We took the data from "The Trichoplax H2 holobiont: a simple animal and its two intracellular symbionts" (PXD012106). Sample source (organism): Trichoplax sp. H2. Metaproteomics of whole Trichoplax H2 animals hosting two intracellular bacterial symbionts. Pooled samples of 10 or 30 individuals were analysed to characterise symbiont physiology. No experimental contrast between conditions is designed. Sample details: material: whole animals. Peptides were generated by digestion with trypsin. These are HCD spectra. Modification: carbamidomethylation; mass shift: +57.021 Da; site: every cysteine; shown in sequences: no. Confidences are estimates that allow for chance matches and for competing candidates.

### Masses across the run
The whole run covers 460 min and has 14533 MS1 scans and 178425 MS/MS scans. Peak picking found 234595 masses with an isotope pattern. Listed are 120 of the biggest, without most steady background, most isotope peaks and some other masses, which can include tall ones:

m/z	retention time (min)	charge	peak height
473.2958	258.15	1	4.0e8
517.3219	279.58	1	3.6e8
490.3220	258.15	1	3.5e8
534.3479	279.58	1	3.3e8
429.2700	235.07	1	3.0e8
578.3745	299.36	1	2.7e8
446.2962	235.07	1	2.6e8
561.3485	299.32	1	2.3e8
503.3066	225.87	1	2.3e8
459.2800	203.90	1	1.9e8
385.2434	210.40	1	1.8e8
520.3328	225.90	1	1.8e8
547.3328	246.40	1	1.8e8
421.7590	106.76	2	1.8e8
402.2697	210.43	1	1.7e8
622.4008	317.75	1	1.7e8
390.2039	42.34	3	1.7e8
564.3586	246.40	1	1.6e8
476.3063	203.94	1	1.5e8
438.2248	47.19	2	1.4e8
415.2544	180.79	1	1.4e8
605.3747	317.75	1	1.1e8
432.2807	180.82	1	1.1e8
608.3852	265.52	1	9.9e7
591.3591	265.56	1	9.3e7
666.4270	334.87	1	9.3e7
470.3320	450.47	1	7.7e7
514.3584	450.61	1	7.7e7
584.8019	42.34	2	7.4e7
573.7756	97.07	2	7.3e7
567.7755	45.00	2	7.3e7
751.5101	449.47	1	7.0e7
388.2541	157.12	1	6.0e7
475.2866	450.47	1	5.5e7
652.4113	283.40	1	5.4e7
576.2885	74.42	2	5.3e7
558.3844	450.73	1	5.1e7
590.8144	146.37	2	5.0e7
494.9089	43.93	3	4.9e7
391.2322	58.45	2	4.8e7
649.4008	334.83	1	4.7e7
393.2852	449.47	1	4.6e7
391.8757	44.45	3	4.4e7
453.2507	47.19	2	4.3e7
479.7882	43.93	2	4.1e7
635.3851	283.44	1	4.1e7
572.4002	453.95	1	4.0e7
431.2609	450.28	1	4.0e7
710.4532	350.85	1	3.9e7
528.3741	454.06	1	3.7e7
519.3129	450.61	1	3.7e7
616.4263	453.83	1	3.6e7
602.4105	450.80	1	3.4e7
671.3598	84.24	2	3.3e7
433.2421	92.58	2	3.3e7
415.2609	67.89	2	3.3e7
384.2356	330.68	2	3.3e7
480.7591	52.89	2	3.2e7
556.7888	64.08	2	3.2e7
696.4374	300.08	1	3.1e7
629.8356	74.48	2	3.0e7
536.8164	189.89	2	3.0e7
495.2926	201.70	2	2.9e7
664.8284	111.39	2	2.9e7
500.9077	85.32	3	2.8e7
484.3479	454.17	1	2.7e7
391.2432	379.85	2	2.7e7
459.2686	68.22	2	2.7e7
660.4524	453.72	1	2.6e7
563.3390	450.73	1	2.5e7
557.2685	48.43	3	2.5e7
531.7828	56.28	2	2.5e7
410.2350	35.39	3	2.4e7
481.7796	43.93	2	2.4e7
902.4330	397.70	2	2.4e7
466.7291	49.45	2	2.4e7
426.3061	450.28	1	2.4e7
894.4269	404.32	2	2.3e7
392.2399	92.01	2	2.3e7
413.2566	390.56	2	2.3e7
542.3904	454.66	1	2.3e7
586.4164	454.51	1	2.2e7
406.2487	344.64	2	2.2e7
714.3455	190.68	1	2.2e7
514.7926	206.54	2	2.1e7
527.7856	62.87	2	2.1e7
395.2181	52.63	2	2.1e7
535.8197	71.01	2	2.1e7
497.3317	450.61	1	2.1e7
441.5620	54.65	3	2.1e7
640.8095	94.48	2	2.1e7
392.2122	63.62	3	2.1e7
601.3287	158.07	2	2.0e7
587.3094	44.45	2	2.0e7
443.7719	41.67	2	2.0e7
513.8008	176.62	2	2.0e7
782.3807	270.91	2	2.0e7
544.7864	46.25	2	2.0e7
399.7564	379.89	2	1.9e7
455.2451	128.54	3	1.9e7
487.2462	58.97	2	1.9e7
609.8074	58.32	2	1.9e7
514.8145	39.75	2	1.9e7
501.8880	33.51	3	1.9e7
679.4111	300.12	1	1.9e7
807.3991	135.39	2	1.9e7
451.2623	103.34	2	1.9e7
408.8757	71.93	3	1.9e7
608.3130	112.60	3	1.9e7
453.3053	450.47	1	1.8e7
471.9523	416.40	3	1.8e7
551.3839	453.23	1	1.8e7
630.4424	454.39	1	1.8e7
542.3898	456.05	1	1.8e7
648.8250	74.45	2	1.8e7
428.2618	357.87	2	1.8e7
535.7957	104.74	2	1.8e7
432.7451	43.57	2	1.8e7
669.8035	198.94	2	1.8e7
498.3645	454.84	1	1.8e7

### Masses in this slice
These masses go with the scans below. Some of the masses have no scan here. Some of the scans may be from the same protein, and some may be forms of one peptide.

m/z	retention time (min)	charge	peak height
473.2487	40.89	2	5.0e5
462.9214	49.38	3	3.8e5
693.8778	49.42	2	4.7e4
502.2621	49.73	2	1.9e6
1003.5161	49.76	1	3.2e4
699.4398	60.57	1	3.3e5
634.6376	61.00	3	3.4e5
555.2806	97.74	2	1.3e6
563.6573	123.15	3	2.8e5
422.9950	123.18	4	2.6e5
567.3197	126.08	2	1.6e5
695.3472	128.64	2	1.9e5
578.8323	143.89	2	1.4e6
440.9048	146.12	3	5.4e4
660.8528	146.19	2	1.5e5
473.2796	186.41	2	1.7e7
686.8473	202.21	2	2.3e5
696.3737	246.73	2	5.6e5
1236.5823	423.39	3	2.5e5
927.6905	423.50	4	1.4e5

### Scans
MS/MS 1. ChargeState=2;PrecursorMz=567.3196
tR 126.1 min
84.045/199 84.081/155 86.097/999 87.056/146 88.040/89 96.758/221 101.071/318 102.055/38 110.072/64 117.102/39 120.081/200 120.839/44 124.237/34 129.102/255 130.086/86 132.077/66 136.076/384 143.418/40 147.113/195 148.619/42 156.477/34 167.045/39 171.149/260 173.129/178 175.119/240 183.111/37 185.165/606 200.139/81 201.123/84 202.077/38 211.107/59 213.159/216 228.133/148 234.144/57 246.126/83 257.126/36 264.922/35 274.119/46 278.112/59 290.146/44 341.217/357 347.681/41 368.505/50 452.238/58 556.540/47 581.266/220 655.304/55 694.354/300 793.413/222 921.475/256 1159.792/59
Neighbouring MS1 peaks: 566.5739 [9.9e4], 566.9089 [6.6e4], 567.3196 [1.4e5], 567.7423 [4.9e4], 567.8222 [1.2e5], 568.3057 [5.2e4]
Call: IVQVIYQDR
Probability: 99%
From: Uncharacterized protein (TRIADDRAFT_61604, B3SBF9, Trichoplax adhaerens)
Marked peaks:
Q-NH3 immonium 84.045
L/I immonium 86.097
D immonium 88.040
Q immonium 101.071
Y immonium 136.076
y1 175.119
a2 185.165
int VQ-CO 200.139
b2 213.159
int VQ 228.133
y2 290.146
b3 341.217
y5²⁺ 347.681
y7-H2O²⁺ 452.238
y4 581.266
y5 694.354
y6 793.413
y7 921.475

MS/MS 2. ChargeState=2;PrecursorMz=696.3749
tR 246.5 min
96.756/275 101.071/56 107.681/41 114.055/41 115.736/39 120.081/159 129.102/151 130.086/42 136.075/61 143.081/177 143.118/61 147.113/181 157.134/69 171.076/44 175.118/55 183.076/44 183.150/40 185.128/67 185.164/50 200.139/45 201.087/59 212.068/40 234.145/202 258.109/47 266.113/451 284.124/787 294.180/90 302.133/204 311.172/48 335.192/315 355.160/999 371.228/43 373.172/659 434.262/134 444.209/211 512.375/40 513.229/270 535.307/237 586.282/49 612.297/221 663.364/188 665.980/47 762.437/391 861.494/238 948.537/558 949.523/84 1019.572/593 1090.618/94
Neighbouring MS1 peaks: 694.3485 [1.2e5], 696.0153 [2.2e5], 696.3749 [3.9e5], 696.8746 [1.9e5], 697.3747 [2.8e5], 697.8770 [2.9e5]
Call: (+42.01)-ASTAASVVQTVTSK
Probability: 99%
From: Aldehyde dehydrogenase domain-containing protein (TRIADDRAFT_23891, B3RW19, Trichoplax adhaerens)
Marked peaks:
Q immonium 101.071
b1 114.055
y1-H2O 129.102
y1-NH3 130.086
int AA 143.081
y1 147.113
b2-H2O 183.076
b2 201.087
y2 234.145
b3-H2O 284.124
b3 302.133
y3 335.192
b4-H2O 355.160
b4 373.172
y4 434.262
b5 444.209
b6-H2O 513.229
y5 535.307
b7-H2O 612.297
y6 663.364
y7 762.437
y8 861.494
y9 948.537
y10 1019.572
y11 1090.618

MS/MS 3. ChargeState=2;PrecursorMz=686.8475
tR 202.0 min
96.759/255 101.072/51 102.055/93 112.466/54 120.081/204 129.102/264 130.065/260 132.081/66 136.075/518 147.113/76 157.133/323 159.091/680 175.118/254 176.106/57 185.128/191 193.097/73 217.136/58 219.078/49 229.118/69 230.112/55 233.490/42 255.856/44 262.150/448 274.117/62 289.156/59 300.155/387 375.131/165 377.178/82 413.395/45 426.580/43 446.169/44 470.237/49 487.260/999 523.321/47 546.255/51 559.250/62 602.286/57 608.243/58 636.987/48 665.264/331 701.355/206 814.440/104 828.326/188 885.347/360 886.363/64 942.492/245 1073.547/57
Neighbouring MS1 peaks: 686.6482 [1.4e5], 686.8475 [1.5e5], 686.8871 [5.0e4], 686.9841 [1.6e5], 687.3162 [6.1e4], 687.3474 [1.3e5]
Call: AIDMGAIVDPSQR
Probability: 99%
From: Aldehyde dehydrogenase domain-containing protein (TRIADDRAFT_23891, B3RW19, Trichoplax adhaerens)
Marked peaks:
Q immonium 101.072
a2 157.133
y1 175.118
b2 185.128
b3 300.155
int DMGA 375.131
y4-NH3 470.237
y4 487.260
b6 559.250
y5 602.286
y6 701.355
y7 814.440
y9 942.492
y10 1073.547

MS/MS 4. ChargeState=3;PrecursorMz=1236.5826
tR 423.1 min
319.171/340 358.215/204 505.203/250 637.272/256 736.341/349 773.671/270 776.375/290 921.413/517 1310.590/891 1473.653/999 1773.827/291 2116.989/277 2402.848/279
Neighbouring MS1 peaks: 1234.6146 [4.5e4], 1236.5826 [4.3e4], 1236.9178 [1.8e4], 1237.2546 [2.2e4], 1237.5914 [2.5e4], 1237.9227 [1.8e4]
Call: SPFVVFDSADLDSAVEGVVDAIYFNQGQVCSAGSR selected as M+1
Probability: 60%
From: Aldehyde dehydrogenase domain-containing protein (TRIADDRAFT_23891, B3RW19, Trichoplax adhaerens), if the peptide is right
Marked peaks:
y3 319.171
y6 637.272
y7 736.341
y9 921.413
y12 1310.590
y13 1473.653

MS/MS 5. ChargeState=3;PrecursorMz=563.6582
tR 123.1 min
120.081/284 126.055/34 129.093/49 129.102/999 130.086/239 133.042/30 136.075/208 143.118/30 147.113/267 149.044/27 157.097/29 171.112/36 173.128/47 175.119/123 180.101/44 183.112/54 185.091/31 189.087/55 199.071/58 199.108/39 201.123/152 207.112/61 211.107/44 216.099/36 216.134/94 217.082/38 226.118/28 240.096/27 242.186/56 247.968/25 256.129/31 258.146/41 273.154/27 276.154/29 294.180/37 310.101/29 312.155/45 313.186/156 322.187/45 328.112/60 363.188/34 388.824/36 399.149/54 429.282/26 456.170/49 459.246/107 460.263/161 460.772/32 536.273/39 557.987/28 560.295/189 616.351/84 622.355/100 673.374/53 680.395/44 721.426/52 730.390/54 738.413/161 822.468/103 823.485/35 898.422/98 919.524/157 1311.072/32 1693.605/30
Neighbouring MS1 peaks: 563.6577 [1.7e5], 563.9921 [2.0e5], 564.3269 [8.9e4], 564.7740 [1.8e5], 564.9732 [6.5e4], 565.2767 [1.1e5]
Call: ESLKPSKPTVSQIFK
Probability: 99%
From: Aldehyde dehydrogenase domain-containing protein (TRIADDRAFT_23891, B3RW19, Trichoplax adhaerens)
Marked peaks:
F immonium 120.081
y1-H2O 129.102
y1-NH3 130.086
y1 147.113
a2 189.087
b2-H2O 199.071
b2 217.082
y2 294.180
b3-H2O 312.155
int KPS 313.186
y8²⁺ 460.263
precursor-NH3³⁺ 557.987
y11²⁺ 616.351
y5 622.355
y12²⁺ 680.395
y6 721.426
y7 822.468
y8 919.524

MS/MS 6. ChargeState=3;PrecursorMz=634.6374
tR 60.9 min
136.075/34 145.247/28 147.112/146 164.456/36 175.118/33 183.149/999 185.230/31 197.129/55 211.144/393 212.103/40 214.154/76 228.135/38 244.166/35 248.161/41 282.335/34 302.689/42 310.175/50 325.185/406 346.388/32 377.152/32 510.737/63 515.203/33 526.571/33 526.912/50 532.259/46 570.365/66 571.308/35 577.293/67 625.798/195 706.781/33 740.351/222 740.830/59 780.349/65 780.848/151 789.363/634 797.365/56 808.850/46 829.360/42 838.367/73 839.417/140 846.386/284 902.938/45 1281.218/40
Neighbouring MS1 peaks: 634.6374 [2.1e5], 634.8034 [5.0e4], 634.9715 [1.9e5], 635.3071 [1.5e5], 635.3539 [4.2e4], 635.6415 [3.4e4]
Call: PLNPSNSESHVYNNTTK
Probability: 99%
From: Aldehyde dehydrogenase domain-containing protein (TRIADDRAFT_23891, B3RW19, Trichoplax adhaerens)
Marked peaks:
Y immonium 136.075
y1 147.112
a2 183.149
b2 211.144
int NP 212.103
int LN 228.135
y2 248.161
b3 325.185
y9²⁺ 532.259
y5 577.293
y6 740.351
y13²⁺ 740.830
y14-H2O²⁺ 780.349
y14-NH3²⁺ 780.848
y14²⁺ 789.363
y7 839.417
y15²⁺ 846.386
y16²⁺ 902.938

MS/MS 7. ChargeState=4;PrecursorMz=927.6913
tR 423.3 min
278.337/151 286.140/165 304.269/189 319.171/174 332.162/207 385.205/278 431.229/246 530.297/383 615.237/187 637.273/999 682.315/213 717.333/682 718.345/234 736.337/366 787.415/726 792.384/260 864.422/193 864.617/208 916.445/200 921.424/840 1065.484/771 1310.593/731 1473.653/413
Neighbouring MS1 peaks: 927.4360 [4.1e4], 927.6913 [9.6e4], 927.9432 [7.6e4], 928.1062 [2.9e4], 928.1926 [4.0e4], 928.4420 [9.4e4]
Call: SPFVVFDSADLDSAVEGVVDAIYFNQGQVCSAGSR selected as M+1
Probability: 90%
From: Aldehyde dehydrogenase domain-containing protein (TRIADDRAFT_23891, B3RW19, Trichoplax adhaerens)
Marked peaks:
int VEG 286.140
y3 319.171
b3 332.162
int VEGV 385.205
b4 431.229
b5 530.297
y6 637.273
y7 736.337
b7 792.384
y9 921.424
b10 1065.484
y12 1310.593
y13 1473.653

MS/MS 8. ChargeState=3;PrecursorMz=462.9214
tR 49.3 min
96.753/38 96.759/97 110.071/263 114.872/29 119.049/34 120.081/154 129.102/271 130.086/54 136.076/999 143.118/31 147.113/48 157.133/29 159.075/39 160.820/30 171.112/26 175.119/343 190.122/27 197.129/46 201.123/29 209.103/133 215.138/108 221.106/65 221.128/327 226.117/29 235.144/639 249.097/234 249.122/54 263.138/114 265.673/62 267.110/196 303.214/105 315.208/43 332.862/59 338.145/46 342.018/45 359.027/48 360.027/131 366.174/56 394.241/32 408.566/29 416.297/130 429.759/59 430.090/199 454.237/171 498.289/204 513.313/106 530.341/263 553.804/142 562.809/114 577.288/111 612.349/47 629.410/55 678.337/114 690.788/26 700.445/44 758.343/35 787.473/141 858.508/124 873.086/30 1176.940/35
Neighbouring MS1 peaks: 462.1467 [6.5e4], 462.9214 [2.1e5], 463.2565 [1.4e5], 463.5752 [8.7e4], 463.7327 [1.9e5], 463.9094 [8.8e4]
Call: YVEHASAVNIKR
Probability: 99%
From: Aldehyde dehydrogenase domain-containing protein (TRIADDRAFT_23891, B3RW19, Trichoplax adhaerens)
Marked peaks:
H immonium 110.071
Y immonium 136.076
int AV-CO 143.118
int AS 159.075
int AV 171.112
y1 175.119
int HA 209.103
a2 235.144
int EH-H2O 249.097
b2 263.138
y4²⁺ 265.673
int EH 267.110
y2 303.214
y5²⁺ 315.208
int EHA 338.145
int VEH 366.174
y7²⁺ 394.241
y11³⁺ 408.566
y3 416.297
y8²⁺ 429.759
y9²⁺ 498.289
y4-NH3 513.313
y4 530.341
y10-H2O²⁺ 553.804
y10²⁺ 562.809
y11²⁺ 612.349
y5 629.410
y6 700.445
b7 758.343
y7 787.473
y8 858.508

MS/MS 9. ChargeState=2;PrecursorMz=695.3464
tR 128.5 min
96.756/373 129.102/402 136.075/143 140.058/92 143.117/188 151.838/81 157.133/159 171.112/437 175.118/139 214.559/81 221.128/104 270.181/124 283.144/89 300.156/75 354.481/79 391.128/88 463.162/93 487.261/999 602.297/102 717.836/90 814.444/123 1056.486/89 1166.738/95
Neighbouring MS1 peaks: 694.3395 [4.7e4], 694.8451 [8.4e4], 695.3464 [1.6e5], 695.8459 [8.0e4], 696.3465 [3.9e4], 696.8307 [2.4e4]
Call: AIDM(+15.99)GAIVDPSQR selected as M+1
Probability: 90%
From: Aldehyde dehydrogenase domain-containing protein (TRIADDRAFT_23891, B3RW19, Trichoplax adhaerens)
Marked peaks:
a2 157.133
y1 175.118
b3 300.156
int DM(+15.99)GA 391.128
y4 487.261
y5 602.297
y7 814.444

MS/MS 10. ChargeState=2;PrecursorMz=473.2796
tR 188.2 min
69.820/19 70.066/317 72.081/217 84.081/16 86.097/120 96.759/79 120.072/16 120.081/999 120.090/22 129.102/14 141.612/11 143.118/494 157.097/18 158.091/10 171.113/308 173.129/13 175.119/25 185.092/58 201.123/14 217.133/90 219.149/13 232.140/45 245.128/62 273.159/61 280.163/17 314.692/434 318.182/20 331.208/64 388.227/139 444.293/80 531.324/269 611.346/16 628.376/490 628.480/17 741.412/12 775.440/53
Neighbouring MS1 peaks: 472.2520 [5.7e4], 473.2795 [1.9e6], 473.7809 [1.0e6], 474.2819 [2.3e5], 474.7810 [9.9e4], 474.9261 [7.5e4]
Call: GLFSGLVPR
Probability: 40%
From: S-adenosylmethionine mitochondrial carrier protein (TRIADDRAFT_23540, B3RUK3, Trichoplax adhaerens), if the peptide is right
Marked peaks:
P immonium 70.066
V immonium 72.081
L/I immonium 86.097
F immonium 120.081
a2 143.118
y1-NH3 158.091
b2 171.113
y1 175.119
y6²⁺ 314.692
b3 318.182
y7²⁺ 388.227
y6-NH3 611.346
y6 628.376
y7 775.440

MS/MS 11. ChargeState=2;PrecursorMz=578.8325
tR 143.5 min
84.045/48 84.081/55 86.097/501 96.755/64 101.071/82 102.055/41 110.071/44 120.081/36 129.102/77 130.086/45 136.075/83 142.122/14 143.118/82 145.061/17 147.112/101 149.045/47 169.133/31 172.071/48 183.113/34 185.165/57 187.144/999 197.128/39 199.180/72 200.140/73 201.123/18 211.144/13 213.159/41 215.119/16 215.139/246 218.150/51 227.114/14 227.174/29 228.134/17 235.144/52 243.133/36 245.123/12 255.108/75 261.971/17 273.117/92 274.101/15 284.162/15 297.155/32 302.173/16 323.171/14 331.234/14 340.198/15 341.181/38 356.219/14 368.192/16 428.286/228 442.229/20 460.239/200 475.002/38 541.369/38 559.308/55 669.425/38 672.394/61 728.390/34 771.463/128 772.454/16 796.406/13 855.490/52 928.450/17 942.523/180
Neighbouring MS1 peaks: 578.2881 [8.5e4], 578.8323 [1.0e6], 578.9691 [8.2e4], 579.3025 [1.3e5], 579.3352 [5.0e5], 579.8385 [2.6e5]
Call: GNTIVIVPSEK
Probability: 99%
From: Aldehyde dehydrogenase domain-containing protein (TRIADDRAFT_23891, B3RW19, Trichoplax adhaerens)
Marked peaks:
E-H2O immonium 84.045
K-NH3 immonium 84.081
L/I immonium 86.097
E immonium 102.055
y1-H2O 129.102
y1-NH3 130.086
y1 147.112
b2 172.071
a3 245.123
b3-H2O 255.108
b3 273.117
int VPS 284.162
b4-H2O 368.192
y4-H2O 442.229
y4 460.239
y5 559.308
y6 672.394
y7 771.463

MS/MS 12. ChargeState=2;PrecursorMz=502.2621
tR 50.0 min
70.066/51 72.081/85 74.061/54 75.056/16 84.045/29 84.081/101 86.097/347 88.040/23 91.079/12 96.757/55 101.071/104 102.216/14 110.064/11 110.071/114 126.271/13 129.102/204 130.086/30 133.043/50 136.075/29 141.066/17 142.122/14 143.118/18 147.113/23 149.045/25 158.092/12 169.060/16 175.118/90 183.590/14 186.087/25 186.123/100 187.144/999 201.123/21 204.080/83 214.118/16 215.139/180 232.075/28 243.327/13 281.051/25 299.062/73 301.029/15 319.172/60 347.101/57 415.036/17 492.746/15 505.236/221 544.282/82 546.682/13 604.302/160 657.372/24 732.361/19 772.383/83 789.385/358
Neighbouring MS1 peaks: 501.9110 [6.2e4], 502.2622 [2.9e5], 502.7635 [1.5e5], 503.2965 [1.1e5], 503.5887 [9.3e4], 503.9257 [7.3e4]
Call: TIGQVGEGSR
Probability: 99%
From: Aldehyde dehydrogenase domain-containing protein (TRIADDRAFT_23891, B3RW19, Trichoplax adhaerens)
Marked peaks:
V immonium 72.081
a1 74.061
E-H2O immonium 84.045
L/I immonium 86.097
Q immonium 101.071
y1-NH3 158.092
y1 175.118
int GQ 186.087
a2 187.144
b2 215.139
y3 319.172
y5 505.236
y6 604.302
y7 732.361
y8 789.385

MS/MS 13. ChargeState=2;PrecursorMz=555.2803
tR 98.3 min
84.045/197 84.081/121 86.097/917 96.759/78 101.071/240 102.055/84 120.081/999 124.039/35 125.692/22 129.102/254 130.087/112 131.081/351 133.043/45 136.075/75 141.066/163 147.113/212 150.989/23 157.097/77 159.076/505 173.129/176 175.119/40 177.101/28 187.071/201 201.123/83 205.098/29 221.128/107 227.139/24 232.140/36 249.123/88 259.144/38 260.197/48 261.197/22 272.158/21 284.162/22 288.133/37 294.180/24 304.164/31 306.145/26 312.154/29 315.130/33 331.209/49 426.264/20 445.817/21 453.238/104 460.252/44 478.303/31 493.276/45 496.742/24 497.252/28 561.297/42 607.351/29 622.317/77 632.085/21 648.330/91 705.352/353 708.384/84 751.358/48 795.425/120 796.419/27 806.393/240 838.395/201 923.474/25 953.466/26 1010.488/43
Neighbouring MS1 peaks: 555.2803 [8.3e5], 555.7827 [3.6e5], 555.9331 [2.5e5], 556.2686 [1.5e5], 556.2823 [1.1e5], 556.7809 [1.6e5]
Call: VGFTGSTEVGR
Probability: 99%
From: Aldehyde dehydrogenase domain-containing protein (TRIADDRAFT_23891, B3RW19, Trichoplax adhaerens)
Marked peaks:
E-H2O immonium 84.045
E immonium 102.055
F immonium 120.081
a2 129.102
b2 157.097
y1 175.119
y2 232.140
int GFT-H2O 288.133
b3 304.164
int GFT 306.145
y3 331.209
y4 460.252
y10-H2O²⁺ 496.742
y5 561.297
y6 648.330
y7 705.352
y8 806.393
y9 953.466
y10 1010.488

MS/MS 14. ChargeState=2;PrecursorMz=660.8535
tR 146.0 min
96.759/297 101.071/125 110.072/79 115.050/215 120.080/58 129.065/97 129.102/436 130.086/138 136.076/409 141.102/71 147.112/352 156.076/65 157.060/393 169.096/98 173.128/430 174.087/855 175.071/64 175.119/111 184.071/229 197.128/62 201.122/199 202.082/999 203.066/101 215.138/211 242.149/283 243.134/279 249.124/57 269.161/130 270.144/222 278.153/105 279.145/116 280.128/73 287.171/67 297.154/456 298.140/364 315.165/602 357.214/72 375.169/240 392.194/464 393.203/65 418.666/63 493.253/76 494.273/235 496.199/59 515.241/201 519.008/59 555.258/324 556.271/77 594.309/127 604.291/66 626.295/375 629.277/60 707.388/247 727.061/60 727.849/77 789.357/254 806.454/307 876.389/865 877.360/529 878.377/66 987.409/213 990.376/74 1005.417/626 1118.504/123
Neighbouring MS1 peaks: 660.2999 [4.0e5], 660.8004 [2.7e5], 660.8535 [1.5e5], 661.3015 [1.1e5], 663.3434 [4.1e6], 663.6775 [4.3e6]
Call: SDIQAVITTSTGK
Probability: 99%
From: Uncharacterized protein (TRIADDRAFT_61604, B3SBF9, Trichoplax adhaerens)
Marked peaks:
Q immonium 101.071
y1-H2O 129.102
y1-NH3 130.086
y1 147.112
a2 175.071
b2 203.066
y3-H2O 287.171
b3-H2O 298.140
y5 493.253
y10-H2O²⁺ 494.273
b5 515.241
y6 594.309
y7 707.388
y8 806.454
Probable second peptide in the scan: NSLESYAYNMK/2 at m/z 660.30, with b2 202.082, y2 278.153, b3 315.165, y3 392.194, y4 555.258, y5 626.295, y6 789.357, y7 876.389, y9 1118.504

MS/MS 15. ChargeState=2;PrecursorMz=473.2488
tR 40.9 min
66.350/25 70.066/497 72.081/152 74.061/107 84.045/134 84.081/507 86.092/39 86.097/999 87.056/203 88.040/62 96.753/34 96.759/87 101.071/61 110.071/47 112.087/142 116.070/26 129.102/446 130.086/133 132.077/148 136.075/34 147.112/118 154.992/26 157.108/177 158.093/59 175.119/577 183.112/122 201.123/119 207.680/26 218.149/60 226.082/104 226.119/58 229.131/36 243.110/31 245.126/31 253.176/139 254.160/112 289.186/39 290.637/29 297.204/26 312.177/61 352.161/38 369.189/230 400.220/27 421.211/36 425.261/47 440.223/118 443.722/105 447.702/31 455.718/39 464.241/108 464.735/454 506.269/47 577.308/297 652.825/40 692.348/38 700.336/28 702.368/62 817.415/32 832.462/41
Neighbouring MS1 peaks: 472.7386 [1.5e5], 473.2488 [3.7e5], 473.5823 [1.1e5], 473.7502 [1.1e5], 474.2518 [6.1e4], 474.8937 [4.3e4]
Call: RPDAPYAR
Probability: 99%
From: Aldehyde dehydrogenase domain-containing protein (TRIADDRAFT_23891, B3RW19, Trichoplax adhaerens)
Marked peaks:
P immonium 70.066
D immonium 88.040
R-NH3 immonium 112.087
Y immonium 136.075
y1-H2O 157.108
y1-NH3 158.093
y1 175.119
y2-NH3 229.131
y4-NH3²⁺ 245.126
b2 254.160
b3-NH3 352.161
b3 369.189
b4 440.223
precursor-H2O²⁺ 464.241
precursor-NH3²⁺ 464.735
y4 506.269
y5 577.308
b6 700.336

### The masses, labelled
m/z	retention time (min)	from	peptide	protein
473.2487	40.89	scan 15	RPDAPYAR	Aldehyde dehydrogenase domain-containing protein (B3RW19)
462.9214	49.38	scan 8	YVEHASAVNIKR	Aldehyde dehydrogenase domain-containing protein (B3RW19)
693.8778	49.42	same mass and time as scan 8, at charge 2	YVEHASAVNIKR	Aldehyde dehydrogenase domain-containing protein (B3RW19)
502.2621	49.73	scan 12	TIGQVGEGSR	Aldehyde dehydrogenase domain-containing protein (B3RW19)
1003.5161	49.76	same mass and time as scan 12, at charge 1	TIGQVGEGSR	Aldehyde dehydrogenase domain-containing protein (B3RW19)
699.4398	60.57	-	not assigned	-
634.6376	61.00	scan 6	PLNPSNSESHVYNNTTK	Aldehyde dehydrogenase domain-containing protein (B3RW19)
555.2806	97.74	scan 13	VGFTGSTEVGR	Aldehyde dehydrogenase domain-containing protein (B3RW19)
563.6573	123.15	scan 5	ESLKPSKPTVSQIFK	Aldehyde dehydrogenase domain-containing protein (B3RW19)
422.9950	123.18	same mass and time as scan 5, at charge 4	ESLKPSKPTVSQIFK	Aldehyde dehydrogenase domain-containing protein (B3RW19)
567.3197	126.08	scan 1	IVQVIYQDR	Uncharacterized protein (B3SBF9)
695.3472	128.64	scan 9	AIDM(+15.99)GAIVDPSQR selected as M+1	Aldehyde dehydrogenase domain-containing protein (B3RW19)
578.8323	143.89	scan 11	GNTIVIVPSEK	Aldehyde dehydrogenase domain-containing protein (B3RW19)
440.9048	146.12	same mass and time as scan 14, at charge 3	SDIQAVITTSTGK	Uncharacterized protein (B3SBF9)
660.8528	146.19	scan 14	SDIQAVITTSTGK	Uncharacterized protein (B3SBF9)
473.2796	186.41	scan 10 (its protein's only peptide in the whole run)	GLFSGLVPR (only a guess)	S-adenosylmethionine mitochondrial carrier protein (B3RUK3), if the peptide is right (rests on one peptide)
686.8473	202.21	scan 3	AIDMGAIVDPSQR	Aldehyde dehydrogenase domain-containing protein (B3RW19)
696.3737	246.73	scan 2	(+42.01)-ASTAASVVQTVTSK	Aldehyde dehydrogenase domain-containing protein (B3RW19)
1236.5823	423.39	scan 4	SPFVVFDSADLDSAVEGVVDAIYFNQGQVCSAGSR selected as M+1 (uncertain)	Aldehyde dehydrogenase domain-containing protein (B3RW19), if the peptide is right
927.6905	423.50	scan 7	SPFVVFDSADLDSAVEGVVDAIYFNQGQVCSAGSR selected as M+1	Aldehyde dehydrogenase domain-containing protein (B3RW19)

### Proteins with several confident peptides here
- Scans 1 and 14: 2 peptides of Uncharacterized protein (TRIADDRAFT_61604, B3SBF9, Trichoplax adhaerens). These scans cover residues 5-13 and 45-57 of its 232 residues.
- Scans 2, 3, 5, 6, 7, 8, 9, 11, 12, 13 and 15: 10 peptides of Aldehyde dehydrogenase domain-containing protein (TRIADDRAFT_23891, B3RW19, Trichoplax adhaerens). These scans cover residues 2-15, 24-38, 270-280, 301-335, 366-378, 543-559, 582-589, 598-607, 733-743 and 799-810 of its 852 residues. Scan 4 may belong here too.